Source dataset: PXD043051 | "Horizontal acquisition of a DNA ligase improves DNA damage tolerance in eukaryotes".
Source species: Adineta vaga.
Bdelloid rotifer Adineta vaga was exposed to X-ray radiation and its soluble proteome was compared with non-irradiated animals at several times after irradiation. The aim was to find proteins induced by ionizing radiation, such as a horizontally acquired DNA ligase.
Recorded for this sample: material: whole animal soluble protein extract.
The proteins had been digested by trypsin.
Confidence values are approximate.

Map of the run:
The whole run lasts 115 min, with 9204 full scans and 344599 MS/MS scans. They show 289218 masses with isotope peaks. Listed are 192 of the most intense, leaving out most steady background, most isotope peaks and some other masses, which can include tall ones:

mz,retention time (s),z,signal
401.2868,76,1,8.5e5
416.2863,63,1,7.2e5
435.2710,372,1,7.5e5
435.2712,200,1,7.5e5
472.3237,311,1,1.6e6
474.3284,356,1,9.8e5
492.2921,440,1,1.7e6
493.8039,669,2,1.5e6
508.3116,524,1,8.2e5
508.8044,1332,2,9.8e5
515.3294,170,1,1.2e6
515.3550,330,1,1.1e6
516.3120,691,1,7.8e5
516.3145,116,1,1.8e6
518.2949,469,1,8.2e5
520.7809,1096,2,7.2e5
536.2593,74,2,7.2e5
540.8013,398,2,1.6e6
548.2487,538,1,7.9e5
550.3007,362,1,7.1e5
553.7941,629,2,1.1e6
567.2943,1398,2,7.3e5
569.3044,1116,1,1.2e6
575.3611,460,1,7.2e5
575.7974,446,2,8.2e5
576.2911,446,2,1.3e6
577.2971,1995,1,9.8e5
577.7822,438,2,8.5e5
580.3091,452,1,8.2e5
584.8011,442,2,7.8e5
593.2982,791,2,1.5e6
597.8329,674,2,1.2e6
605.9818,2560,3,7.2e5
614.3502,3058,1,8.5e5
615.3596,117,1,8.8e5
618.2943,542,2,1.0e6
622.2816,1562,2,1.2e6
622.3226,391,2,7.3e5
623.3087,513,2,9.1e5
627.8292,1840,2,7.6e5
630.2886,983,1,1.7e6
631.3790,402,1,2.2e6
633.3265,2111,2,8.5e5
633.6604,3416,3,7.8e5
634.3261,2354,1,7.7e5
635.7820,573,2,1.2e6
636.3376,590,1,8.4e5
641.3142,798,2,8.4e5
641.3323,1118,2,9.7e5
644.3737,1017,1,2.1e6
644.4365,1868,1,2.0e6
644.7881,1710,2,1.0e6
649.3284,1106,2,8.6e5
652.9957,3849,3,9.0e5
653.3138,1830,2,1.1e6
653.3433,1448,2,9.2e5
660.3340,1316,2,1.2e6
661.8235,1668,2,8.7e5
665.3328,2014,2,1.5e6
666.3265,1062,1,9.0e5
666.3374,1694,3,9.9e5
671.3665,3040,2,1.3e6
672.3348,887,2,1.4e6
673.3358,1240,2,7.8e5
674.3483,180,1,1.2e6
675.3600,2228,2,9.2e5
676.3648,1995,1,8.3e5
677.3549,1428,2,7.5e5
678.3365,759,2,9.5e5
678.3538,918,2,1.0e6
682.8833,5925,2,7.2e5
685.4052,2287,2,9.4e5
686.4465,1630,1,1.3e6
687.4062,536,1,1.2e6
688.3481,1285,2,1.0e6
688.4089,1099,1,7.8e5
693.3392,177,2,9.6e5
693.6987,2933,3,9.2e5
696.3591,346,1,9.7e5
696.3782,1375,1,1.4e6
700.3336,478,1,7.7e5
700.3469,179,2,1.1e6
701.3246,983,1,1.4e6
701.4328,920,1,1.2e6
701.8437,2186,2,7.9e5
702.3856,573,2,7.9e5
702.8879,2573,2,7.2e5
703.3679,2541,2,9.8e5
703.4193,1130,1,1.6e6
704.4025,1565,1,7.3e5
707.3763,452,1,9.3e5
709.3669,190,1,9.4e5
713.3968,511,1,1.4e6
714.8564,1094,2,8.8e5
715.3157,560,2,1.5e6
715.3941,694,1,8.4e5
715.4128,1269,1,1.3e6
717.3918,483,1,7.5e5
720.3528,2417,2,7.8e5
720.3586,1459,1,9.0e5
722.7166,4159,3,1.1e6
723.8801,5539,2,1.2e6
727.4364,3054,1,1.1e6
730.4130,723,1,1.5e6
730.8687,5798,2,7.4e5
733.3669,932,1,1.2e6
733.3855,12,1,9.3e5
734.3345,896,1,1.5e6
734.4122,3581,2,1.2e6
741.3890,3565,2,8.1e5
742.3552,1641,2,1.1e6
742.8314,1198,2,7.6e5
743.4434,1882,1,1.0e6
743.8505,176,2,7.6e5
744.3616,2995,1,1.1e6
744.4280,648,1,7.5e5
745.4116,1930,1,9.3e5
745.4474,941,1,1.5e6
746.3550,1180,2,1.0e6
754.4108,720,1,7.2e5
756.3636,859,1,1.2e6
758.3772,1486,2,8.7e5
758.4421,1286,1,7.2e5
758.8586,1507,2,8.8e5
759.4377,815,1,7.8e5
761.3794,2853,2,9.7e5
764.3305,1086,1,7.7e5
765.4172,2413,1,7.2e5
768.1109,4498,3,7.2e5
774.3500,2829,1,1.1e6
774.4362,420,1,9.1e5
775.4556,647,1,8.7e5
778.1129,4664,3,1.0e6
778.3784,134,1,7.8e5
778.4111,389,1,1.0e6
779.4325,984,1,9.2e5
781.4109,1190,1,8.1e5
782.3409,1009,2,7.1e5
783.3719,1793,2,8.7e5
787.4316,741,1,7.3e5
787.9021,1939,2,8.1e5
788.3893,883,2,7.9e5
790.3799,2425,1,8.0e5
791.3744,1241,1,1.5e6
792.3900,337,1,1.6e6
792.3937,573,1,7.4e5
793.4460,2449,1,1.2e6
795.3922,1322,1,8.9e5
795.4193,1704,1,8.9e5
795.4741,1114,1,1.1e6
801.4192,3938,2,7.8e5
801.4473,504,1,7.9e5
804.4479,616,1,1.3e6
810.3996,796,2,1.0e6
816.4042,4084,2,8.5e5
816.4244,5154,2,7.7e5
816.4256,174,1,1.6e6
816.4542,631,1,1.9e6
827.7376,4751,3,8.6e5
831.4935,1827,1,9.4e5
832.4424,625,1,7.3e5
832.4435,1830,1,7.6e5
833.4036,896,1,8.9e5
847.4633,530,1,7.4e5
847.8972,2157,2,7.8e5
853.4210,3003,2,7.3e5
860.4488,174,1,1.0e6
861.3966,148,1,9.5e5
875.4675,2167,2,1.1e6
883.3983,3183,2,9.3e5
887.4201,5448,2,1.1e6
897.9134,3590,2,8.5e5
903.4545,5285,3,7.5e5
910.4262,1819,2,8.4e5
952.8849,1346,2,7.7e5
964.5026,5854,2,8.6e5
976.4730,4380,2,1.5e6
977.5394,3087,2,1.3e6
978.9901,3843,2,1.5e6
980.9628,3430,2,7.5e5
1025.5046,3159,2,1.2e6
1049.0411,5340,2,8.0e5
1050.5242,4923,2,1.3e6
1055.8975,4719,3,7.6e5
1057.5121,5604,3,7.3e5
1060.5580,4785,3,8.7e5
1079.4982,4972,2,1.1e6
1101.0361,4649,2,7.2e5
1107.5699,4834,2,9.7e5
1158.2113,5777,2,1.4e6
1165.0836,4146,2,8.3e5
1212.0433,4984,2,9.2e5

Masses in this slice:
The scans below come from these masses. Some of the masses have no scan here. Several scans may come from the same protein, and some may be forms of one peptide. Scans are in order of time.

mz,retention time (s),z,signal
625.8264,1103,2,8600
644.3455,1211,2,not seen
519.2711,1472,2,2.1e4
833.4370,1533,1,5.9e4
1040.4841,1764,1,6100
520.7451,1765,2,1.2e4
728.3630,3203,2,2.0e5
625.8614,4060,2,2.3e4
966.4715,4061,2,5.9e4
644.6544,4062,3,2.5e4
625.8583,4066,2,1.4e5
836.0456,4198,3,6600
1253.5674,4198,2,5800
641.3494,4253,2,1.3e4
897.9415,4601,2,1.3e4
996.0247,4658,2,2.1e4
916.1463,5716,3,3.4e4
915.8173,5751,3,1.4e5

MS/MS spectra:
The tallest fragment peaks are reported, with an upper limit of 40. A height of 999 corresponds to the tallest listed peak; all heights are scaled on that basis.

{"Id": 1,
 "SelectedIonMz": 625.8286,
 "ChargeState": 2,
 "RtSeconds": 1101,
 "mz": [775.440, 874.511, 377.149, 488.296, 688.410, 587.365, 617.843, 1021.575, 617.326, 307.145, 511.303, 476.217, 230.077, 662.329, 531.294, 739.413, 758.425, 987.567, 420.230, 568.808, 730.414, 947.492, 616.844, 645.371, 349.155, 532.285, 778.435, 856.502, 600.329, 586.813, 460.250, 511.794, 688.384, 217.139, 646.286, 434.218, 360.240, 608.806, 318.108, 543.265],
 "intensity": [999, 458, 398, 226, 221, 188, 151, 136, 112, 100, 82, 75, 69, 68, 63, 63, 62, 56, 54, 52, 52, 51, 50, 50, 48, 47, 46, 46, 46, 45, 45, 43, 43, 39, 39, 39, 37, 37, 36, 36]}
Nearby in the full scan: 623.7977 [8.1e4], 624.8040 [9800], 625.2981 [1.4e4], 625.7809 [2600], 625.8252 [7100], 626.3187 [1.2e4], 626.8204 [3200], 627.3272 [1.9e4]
Sequences that fit:
1) NDFVSTVQK[+57.0215]R	leaning, 75%
2) anything else	doubtful, 25%
Fragment assignments: y2 at 360.240 | y3 at 488.296 | y4 at 587.365 | y5 at 688.410 | y6 at 775.440 | y7 at 874.511 | y8 at 1021.575 | y8 2+ at 511.303 | y9 2+ at 568.808 | b2 at 230.077 | b3 at 377.149 | b4 at 476.217 | y6-NH3 at 758.425 | y7-H2O at 856.502 | b6-H2O at 646.286 | a3 at 349.155 | precursor-NH3 2+ at 617.326

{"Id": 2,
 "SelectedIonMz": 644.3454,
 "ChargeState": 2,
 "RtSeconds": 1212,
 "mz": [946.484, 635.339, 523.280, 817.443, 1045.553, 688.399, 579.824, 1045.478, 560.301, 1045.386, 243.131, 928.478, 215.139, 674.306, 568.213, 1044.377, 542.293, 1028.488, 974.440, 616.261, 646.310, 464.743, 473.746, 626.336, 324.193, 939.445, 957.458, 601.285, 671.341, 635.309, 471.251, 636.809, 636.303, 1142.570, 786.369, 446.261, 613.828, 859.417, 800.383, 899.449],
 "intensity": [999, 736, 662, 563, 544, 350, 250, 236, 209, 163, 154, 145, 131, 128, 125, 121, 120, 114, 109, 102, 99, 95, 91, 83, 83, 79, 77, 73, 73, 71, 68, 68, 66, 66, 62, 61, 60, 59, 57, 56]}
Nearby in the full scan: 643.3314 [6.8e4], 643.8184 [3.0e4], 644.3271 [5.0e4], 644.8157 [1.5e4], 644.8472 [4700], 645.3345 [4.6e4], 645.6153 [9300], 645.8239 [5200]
Sequences that fit:
1) ELVEEKNDALK	confident, 99%
Fragment assignments: y4 at 446.261 | y5 at 560.301 | y6 at 688.399 | y7 at 817.443 | y8 at 946.484 | y8 2+ at 473.746 | y9 at 1045.553 | y9 2+ at 523.280 | y10 2+ at 579.824 | b2 at 243.131 | b8 at 957.458 | b9 at 1028.488 | y5-H2O at 542.293 | y8-H2O at 928.478 | y8-H2O 2+ at 464.743 | b3-H2O at 324.193 | b8-H2O at 939.445 | a2 at 215.139 | precursor-H2O 2+ at 635.339

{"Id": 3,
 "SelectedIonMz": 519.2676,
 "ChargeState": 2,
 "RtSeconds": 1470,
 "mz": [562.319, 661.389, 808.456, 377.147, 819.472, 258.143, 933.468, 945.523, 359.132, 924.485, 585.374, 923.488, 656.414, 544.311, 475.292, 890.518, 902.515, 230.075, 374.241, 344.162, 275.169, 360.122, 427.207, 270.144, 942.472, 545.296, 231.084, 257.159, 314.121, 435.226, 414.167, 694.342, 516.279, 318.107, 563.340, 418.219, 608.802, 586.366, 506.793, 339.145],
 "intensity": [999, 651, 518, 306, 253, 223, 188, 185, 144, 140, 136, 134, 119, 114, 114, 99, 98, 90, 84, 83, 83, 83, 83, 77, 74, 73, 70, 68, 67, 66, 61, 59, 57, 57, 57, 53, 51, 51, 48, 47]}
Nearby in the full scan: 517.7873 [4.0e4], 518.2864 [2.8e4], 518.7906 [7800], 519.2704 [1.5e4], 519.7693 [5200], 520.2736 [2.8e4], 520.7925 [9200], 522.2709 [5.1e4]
Sequences that fit:
1) NDFVSTVQK	confident, 99%
Fragment assignments: y2 at 275.169 | y3 at 374.241 | y4 at 475.292 | y5 at 562.319 | y6 at 661.389 | y7 at 808.456 | y8 at 923.488 | b2 at 230.075 | b3 at 377.147 | y2-H2O at 257.159 | y2-NH3 at 258.143 | y5-H2O at 544.311 | y5-NH3 at 545.296 | b3-H2O at 359.132 | b3-NH3 at 360.122 | FVST internal at 435.226 | y8 isotope at 924.485

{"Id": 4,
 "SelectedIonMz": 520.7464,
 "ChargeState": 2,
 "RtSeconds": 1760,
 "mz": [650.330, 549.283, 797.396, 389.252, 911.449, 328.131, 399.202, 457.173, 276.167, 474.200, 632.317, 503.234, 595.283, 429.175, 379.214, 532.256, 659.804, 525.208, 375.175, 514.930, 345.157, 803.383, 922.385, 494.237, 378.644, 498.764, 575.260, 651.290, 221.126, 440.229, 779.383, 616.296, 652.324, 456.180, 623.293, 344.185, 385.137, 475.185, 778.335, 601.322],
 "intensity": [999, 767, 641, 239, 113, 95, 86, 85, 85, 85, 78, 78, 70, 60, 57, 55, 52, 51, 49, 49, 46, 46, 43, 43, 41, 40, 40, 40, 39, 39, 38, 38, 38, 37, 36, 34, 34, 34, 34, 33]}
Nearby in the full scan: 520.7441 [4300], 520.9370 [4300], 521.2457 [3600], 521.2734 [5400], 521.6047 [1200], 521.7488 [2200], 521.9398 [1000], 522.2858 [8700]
Sequences that fit:
1) ENFTC[+57.0215]LTR	confident, 98%
Fragment assignments: y2 at 276.167 | y3 at 389.252 | y4 at 549.283 | y5 at 650.330 | y6 at 797.396 | y6 2+ at 399.202 | y7 at 911.449 | y4-NH3 at 532.256 | y5-H2O at 632.317 | y6-H2O at 779.383 | b4-H2O at 474.200 | b4-NH3 at 475.185

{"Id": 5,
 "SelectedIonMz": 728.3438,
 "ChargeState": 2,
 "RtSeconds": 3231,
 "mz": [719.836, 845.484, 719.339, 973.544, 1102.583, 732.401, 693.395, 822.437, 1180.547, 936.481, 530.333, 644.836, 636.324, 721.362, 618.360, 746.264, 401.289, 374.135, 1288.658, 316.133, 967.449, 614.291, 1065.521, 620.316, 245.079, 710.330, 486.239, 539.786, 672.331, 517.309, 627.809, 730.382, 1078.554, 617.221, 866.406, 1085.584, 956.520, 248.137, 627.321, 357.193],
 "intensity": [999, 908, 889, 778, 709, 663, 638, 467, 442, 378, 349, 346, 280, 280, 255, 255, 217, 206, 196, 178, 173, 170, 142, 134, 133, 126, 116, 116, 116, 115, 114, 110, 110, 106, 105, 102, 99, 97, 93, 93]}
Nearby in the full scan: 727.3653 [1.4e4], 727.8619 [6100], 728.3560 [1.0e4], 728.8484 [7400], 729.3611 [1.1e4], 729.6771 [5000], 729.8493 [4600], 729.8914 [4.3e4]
Sequences that fit:
1) QFDENEYEILR	confident, 99%
Fragment assignments: y3 at 401.289 | y4 at 530.333 | y5 at 693.395 | y6 at 822.437 | y7 at 936.481 | y8 at 1065.521 | y9 at 1180.547 | b3-NH3 at 374.135 | b5-NH3 at 617.221 | b6-NH3 at 746.264 | a2 at 248.137 | precursor-H2O 2+ at 719.339 | precursor-NH3 2+ at 719.836 | DE internal at 245.079

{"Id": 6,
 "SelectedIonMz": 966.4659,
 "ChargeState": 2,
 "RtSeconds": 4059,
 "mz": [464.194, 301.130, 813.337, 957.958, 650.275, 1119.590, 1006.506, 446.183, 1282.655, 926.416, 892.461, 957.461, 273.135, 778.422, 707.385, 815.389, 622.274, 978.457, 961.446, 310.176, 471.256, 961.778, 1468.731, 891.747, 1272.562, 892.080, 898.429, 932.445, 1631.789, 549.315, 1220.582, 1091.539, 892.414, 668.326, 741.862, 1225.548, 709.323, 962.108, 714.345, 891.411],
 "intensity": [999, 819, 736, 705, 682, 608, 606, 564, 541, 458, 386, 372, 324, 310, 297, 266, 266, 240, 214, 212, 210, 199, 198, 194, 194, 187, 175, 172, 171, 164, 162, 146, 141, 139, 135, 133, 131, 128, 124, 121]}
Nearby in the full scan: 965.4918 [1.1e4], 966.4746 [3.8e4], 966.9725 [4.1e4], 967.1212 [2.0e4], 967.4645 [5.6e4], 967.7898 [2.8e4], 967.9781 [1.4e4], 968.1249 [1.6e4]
Sequences that fit:
1) HYYWYLNNAGTNFLR	confident, 99%
Fragment assignments: y4 at 549.315 | y6 at 707.385 | y7 at 778.422 | y8 at 892.461 | y9 at 1006.506 | y10 at 1119.590 | y11 at 1282.655 | y12 at 1468.731 | y13 at 1631.789 | b2 at 301.130 | b3 at 464.194 | b4 at 650.275 | b5 at 813.337 | b6 at 926.416 | b9 at 1225.548 | b3-H2O at 446.183 | a2 at 273.135 | a4 at 622.274 | a6 at 898.429 | precursor-H2O 2+ at 957.461 | precursor-NH3 2+ at 957.958

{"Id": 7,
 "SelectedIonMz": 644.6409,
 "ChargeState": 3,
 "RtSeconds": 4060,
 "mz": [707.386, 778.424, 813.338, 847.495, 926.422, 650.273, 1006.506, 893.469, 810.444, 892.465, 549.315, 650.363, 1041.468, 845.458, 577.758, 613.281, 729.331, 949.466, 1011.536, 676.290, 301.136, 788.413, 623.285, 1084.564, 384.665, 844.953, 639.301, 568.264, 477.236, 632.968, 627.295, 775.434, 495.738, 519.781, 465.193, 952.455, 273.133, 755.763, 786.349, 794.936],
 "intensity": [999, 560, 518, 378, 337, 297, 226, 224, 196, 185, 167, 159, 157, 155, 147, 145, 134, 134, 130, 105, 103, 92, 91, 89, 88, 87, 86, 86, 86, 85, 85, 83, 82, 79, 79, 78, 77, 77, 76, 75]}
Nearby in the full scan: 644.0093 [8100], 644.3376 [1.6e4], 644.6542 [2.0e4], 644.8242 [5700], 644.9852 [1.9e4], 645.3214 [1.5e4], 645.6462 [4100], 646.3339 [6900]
The same neutral mass as scan 6, in a different charge state and at about the same time. Shared peaks include scan 6's b4, b5, b6, y4, y6, y7, y8 and y9.
Sequences that fit:
1) HYYWYLNNAGTNFLR	confident, 99%
Fragment assignments: y4 at 549.315 | y5 at 650.363 | y6 at 707.386 | y7 at 778.424 | y8 at 892.465 | y9 at 1006.506 | b4 at 650.273 | b5 at 813.338 | b6 at 926.422 | b8 2+ at 577.758 | b9 2+ at 613.281 | a2 at 273.133

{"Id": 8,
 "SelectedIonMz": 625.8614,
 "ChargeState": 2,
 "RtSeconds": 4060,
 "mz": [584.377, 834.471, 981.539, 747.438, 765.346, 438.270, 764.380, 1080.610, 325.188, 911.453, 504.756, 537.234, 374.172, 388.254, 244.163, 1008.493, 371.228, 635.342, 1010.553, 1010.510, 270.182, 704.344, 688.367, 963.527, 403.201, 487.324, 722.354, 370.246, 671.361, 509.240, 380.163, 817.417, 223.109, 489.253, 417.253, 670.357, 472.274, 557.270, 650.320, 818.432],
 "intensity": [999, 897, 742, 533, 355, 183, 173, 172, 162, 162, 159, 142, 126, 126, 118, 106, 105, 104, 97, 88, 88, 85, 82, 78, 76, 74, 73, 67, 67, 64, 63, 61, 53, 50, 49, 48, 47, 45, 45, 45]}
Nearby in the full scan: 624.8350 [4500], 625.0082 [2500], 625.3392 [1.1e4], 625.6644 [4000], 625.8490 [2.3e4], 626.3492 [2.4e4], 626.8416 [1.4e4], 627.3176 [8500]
Sequences that fit:
1) GLVFSYPVQIK	confident, 99%
Fragment assignments: y3 at 388.254 | y4 at 487.324 | y5 at 584.377 | y6 at 747.438 | y7 at 834.471 | y8 at 981.539 | y9 at 1080.610 | b3 at 270.182 | b4 at 417.253 | y3-H2O at 370.246 | y3-NH3 at 371.228 | y8-H2O at 963.527 | PVQ internal at 325.188 | PVQI internal at 438.270

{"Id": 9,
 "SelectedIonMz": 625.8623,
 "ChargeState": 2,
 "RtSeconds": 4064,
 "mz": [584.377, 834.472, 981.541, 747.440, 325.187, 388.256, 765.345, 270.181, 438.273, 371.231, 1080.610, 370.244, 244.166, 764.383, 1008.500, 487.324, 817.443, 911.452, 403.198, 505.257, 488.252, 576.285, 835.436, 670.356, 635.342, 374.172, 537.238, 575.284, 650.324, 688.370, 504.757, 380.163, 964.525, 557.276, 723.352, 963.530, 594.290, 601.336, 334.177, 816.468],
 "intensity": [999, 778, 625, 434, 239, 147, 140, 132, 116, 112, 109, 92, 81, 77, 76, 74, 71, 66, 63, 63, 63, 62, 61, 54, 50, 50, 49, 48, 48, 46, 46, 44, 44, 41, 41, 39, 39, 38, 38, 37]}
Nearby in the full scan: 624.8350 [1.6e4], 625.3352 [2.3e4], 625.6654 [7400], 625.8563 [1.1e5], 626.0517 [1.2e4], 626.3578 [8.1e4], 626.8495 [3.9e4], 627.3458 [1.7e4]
Same precursor as scan 8 and at about the same time. Recurring here: scan 8's b3, y3, y4, y5, y6, y7, y8 and y9.
Sequences that fit:
1) GLVFSYPVQIK	confident, 99%
Fragment assignments: y3 at 388.256 | y4 at 487.324 | y5 at 584.377 | y6 at 747.440 | y7 at 834.472 | y8 at 981.541 | y9 at 1080.610 | b3 at 270.181 | y3-H2O at 370.244 | y3-NH3 at 371.231 | y7-H2O at 816.468 | y7-NH3 at 817.443 | y8-H2O at 963.530 | PVQ internal at 325.187 | VFS internal at 334.177 | PVQI internal at 438.273 | YPVQ internal at 488.252 | y8-H2O isotope at 964.525

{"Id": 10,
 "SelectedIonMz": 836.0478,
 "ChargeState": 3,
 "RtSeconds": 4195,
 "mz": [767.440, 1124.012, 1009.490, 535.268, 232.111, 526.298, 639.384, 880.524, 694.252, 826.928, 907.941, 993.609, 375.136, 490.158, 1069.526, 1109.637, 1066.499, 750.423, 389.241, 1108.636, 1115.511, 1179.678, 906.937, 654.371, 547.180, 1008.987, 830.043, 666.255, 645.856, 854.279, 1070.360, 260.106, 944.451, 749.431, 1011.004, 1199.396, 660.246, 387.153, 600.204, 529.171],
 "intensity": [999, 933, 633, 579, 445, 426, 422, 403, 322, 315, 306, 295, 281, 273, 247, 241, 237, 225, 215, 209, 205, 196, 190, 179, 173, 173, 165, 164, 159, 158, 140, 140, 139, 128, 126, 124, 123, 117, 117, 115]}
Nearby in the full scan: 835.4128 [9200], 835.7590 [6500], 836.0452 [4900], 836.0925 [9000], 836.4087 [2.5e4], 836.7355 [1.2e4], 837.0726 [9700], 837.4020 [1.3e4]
Sequences that fit:
1) C[+57.0215]VDDGFC[+57.0215]SEEQADLIQLHVE[+14.0157]K	fairly confident, 85%
2) anything else	doubtful, 15%
Fragment assignments: y3 at 389.241 | y4 at 526.298 | y5 at 639.384 | y6 at 767.440 | y7 at 880.524 | y8 at 993.609 | y9 at 1108.636 | y10 at 1179.678 | y11 2+ at 654.371 | y14 2+ at 826.928 | y15 2+ at 906.937 | y17 2+ at 1008.987 | y18 2+ at 1066.499 | y19 2+ at 1124.012 | b2 at 260.106 | b3 at 375.136 | b4 at 490.158 | b5 at 547.180 | b6 at 694.252 | b7 at 854.279 | b9 at 1070.360 | b10 at 1199.396 | y6-H2O at 749.431 | y6-NH3 at 750.423 | y11-NH3 2+ at 645.856 | y19-NH3 2+ at 1115.511 | b5-H2O at 529.171 | a2 at 232.111 | a6 at 666.255 | precursor-H2O 3+ at 830.043 | EEQ internal at 387.153 | y9 isotope at 1109.637

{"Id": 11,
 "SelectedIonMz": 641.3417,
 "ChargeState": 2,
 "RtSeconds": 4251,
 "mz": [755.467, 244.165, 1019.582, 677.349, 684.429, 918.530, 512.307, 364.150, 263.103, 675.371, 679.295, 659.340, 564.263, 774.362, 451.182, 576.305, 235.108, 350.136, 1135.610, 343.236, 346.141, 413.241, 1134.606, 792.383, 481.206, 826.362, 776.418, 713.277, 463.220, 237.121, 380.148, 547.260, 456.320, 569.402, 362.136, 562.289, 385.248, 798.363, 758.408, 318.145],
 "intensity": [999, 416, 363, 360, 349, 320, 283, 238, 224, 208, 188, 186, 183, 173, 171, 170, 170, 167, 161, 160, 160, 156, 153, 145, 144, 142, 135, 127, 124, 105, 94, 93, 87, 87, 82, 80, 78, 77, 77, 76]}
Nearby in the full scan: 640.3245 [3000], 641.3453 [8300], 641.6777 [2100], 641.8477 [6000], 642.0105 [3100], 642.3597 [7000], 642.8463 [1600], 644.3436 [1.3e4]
Sequences that fit:
1) FDTYADLLVPK	confident, 99%
Fragment assignments: y2 at 244.165 | y3 at 343.236 | y4 at 456.320 | y5 at 569.402 | y6 at 684.429 | y7 at 755.467 | y8 at 918.530 | y9 at 1019.582 | y10 at 1134.606 | b2 at 263.103 | b3 at 364.150 | b6 at 713.277 | b7 at 826.362 | b3-H2O at 346.141 | a2 at 235.108 | a7 at 798.363 | YAD internal at 350.136 | DTY-H2O internal at 362.136 | DTY internal at 380.148 | ADLL internal at 413.241 | DTYA internal at 451.182 | YADL internal at 463.220 | y10 isotope at 1135.610

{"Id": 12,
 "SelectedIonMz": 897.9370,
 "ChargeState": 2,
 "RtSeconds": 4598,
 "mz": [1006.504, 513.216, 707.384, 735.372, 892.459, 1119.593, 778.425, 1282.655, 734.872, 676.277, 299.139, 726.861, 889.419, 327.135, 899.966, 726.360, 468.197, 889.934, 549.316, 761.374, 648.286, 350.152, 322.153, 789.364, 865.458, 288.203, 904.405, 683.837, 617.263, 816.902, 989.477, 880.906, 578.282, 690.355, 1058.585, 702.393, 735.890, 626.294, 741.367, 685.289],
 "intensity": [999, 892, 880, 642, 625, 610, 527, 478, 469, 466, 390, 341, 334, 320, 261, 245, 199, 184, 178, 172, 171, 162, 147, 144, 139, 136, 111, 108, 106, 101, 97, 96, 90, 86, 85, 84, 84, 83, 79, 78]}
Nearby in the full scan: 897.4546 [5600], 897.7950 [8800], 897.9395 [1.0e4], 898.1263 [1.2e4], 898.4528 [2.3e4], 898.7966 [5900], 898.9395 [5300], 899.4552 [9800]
Compared with scan 7, this peptide measures about 137.04 Da lighter. The peaks in common include that scan's y4, y6, y7, y8 and y9. Shifted by that mass: scan 7's b6 to 789.364 (b5 here).
Sequences that fit:
1) YYWYLNNAGTNFLR	confident, 99%
Fragment assignments: y2 at 288.203 | y4 at 549.316 | y6 at 707.384 | y7 at 778.425 | y8 at 892.459 | y9 at 1006.504 | y10 at 1119.593 | y11 at 1282.655 | y12 2+ at 734.872 | b2 at 327.135 | b3 at 513.216 | b4 at 676.277 | b5 at 789.364 | y6-NH3 at 690.355 | y9-NH3 at 989.477 | y12-NH3 2+ at 726.360 | a2 at 299.139 | a4 at 648.286 | precursor-NH3 2+ at 889.419 | YW-CO internal at 322.153 | YW internal at 350.152 | YWYL internal at 626.294 | y12-NH3 2+ isotope at 726.861 | y12 2+ isotope at 735.372

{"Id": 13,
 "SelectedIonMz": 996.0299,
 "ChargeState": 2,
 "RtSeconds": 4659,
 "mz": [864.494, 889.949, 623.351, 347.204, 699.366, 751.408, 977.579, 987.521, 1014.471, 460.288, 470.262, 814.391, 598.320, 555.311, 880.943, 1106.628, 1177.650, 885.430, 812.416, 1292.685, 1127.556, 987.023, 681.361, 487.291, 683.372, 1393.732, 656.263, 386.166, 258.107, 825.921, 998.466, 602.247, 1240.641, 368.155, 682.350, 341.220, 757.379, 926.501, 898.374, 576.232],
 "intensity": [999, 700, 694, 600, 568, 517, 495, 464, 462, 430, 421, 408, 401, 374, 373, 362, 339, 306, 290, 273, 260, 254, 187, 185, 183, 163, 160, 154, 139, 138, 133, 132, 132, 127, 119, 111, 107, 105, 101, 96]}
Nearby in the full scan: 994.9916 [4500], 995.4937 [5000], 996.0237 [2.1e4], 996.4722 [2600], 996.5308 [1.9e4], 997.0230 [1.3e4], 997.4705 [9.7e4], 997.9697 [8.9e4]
Sequences that fit: no peptide assigned

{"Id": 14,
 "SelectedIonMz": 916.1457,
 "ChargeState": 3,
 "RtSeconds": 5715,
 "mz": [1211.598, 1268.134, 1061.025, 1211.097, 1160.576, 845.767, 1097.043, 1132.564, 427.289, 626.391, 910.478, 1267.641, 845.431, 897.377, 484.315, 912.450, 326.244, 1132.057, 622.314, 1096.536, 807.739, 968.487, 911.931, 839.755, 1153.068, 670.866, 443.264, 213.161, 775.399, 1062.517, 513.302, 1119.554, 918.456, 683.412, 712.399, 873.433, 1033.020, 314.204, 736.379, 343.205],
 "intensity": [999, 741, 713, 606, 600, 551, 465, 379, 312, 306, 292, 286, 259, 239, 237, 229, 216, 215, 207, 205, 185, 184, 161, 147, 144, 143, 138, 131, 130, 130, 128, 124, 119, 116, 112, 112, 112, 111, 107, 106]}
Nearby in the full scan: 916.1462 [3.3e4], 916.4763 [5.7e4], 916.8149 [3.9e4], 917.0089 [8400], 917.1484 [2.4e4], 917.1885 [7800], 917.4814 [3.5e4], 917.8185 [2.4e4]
Sequences that fit:
1) IVITGAAGQIAYSLIHQIC[+57.0215]N[+0.9840]GDVFGK	fairly confident, 90%
Fragment assignments: y6 at 622.314 | y8 at 897.377 | y16 2+ at 911.931 | y17 2+ at 968.487 | y19 2+ at 1061.025 | y20 2+ at 1096.536 | y21 2+ at 1132.057 | y22 2+ at 1160.576 | y23 2+ at 1211.097 | y23 3+ at 807.739 | y24 2+ at 1267.641 | y24 3+ at 845.431 | b2 at 213.161 | b3 at 326.244 | b4 at 427.289 | b5 at 484.315 | b7 at 626.391 | b8 at 683.412 | precursor-NH3 3+ at 910.478 | y24 3+ isotope at 845.767 | y20 2+ isotope at 1097.043 | y21 2+ isotope at 1132.564 | y23 2+ isotope at 1211.598 | y24 2+ isotope at 1268.134

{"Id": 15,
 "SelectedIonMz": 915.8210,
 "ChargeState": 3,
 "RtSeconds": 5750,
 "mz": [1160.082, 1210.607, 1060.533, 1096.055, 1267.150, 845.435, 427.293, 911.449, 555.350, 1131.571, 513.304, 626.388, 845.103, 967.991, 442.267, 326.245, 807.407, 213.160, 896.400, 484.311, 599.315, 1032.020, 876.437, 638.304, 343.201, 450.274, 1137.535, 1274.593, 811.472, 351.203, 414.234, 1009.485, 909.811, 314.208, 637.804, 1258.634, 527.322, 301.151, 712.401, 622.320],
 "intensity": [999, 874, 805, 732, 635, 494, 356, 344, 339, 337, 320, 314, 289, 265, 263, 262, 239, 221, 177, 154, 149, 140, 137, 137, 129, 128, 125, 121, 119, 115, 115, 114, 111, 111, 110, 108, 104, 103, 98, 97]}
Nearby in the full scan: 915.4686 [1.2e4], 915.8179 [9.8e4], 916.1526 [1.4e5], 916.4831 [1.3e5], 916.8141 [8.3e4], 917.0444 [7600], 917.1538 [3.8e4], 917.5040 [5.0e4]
Relative to scan 14, the neutral mass is about 0.97 Da lighter. Recurring here: scan 14's b2, b3, b4, b5, b7 and y6. Shifted by that mass, divided by the ion's charge: scan 14's y8 to 896.400, y16 2+ to 911.449, y17 2+ to 967.991, y19 2+ to 1060.533, y20 2+ to 1096.055.
Sequences that fit:
1) IVITGAAGQIAYSLIHQIC[+57.0215]NGDVFGK	confident, 99%
Fragment assignments: y3 at 351.203 | y4 at 450.274 | y6 at 622.320 | y8 at 896.400 | y9 at 1009.485 | y10 at 1137.535 | y11 at 1274.593 | y11 2+ at 637.804 | y16 2+ at 911.449 | y17 2+ at 967.991 | y18 2+ at 1032.020 | y19 2+ at 1060.533 | y20 2+ at 1096.055 | y21 2+ at 1131.571 | y22 2+ at 1160.082 | y23 2+ at 1210.607 | y23 3+ at 807.407 | y24 2+ at 1267.150 | y24 3+ at 845.103 | b2 at 213.160 | b3 at 326.245 | b4 at 427.293 | b5 at 484.311 | b6 at 555.350 | b7 at 626.388 | b9 at 811.472 | y24-NH3 2+ at 1258.634 | precursor-H2O 3+ at 909.811 | TGAA internal at 301.151 | VIT internal at 314.208 | ITGA internal at 343.201 | y11 2+ isotope at 638.304 | y24 3+ isotope at 845.435

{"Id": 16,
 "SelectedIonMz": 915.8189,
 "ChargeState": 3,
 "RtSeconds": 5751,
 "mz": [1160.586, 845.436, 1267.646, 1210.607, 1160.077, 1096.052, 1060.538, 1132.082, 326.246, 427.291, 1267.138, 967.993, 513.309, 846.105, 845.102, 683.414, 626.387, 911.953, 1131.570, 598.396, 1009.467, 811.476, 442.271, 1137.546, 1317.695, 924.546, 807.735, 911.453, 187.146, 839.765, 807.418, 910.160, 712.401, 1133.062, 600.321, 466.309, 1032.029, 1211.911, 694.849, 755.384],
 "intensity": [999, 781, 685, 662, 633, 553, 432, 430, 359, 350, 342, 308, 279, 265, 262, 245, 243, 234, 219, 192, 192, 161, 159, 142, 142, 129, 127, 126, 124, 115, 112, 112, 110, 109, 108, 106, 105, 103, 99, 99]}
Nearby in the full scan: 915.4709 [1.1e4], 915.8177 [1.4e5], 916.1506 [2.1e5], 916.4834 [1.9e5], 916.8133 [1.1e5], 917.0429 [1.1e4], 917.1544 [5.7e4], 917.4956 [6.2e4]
Same precursor as scan 15 and at about the same time. Recurring here: scan 15's y18 2+, y19 2+, y20 2+, y21 2+, y22 2+, y23 2+, y24 2+ and y24 3+.
Sequences that fit:
1) IVITGAAGQIAYSLIHQIC[+57.0215]NGDVFGK	fairly confident, 90%
Fragment assignments: y9 at 1009.467 | y10 at 1137.546 | y16 2+ at 911.453 | y17 2+ at 967.993 | y18 2+ at 1032.029 | y19 2+ at 1060.538 | y20 2+ at 1096.052 | y21 2+ at 1131.570 | y22 2+ at 1160.077 | y23 2+ at 1210.607 | y24 2+ at 1267.138 | y24 3+ at 845.102 | b3 at 326.246 | b4 at 427.291 | b7 at 626.387 | b8 at 683.414 | b9 at 811.476 | b10 at 924.546 | b5-H2O at 466.309 | a7 at 598.396 | precursor-NH3 3+ at 910.160 | y16 2+ isotope at 911.953 | y22 2+ isotope at 1160.586 | y24 2+ isotope at 1267.646

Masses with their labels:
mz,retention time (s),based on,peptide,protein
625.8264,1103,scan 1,NDFVSTVQK[+57.0215]R (uncertain),"a variant or close relative of Malate dehydrogenase (A0A814JJV1), if the peptide is right"
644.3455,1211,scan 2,ELVEEKNDALK,a variant or close relative of Malate dehydrogenase (A0A814JJV1)
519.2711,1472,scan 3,NDFVSTVQK,a variant or close relative of Malate dehydrogenase (A0A814JJV1)
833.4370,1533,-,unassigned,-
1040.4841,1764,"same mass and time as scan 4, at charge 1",ENFTC[+57.0215]LTR,a variant or close relative of Malate dehydrogenase (A0A814JJV1)
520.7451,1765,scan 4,ENFTC[+57.0215]LTR,a variant or close relative of Malate dehydrogenase (A0A814JJV1)
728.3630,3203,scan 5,QFDENEYEILR,Uncharacterized protein (A0A813UKB3)
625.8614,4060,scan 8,GLVFSYPVQIK,a variant or close relative of Malate dehydrogenase (A0A814JJV1)
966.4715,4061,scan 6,HYYWYLNNAGTNFLR,Plectin/eS10 N-terminal domain-containing protein (A0A813PZD6)
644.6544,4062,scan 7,HYYWYLNNAGTNFLR,Plectin/eS10 N-terminal domain-containing protein (A0A813PZD6)
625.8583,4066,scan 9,GLVFSYPVQIK,a variant or close relative of Malate dehydrogenase (A0A814JJV1)
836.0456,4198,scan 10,C[+57.0215]VDDGFC[+57.0215]SEEQADLIQLHVE[+14.0157]K,Uncharacterized protein (A0A813UKB3)
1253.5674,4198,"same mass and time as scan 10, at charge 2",C[+57.0215]VDDGFC[+57.0215]SEEQADLIQLHVE[+14.0157]K,Uncharacterized protein (A0A813UKB3)
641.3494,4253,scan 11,FDTYADLLVPK,Uncharacterized protein (A0A813UKB3)
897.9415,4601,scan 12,YYWYLNNAGTNFLR,Plectin/eS10 N-terminal domain-containing protein (A0A813PZD6)
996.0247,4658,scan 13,unassigned,-
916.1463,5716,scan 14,IVITGAAGQIAYSLIHQIC[+57.0215]N[+0.9840]GDVFGK,Malate dehydrogenase (A0A814JJV1)
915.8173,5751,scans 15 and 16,IVITGAAGQIAYSLIHQIC[+57.0215]NGDVFGK,Malate dehydrogenase (A0A814JJV1)

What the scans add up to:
- Scans 2, 3, 4, 8, 9, 14, 15 and 16: 5 peptides of Malate dehydrogenase (EDS130_LOCUS16806, A0A814JJV1, Adineta ricciae) or of its close relatives. Scan 1 may belong here too.
- Scans 5, 10 and 11: 3 peptides of Uncharacterized protein (EDS130_LOCUS6235, A0A813UKB3, Adineta ricciae). These scans cover residues 41-51, 238-248 and 366-386 of its 502 residues.
- Scans 6, 7 and 12: 2 peptides of Plectin/eS10 N-terminal domain-containing protein (BJG266_LOCUS5939, A0A813PZD6, Adineta steineri). These scans cover residues 48-62 of its 151 residues.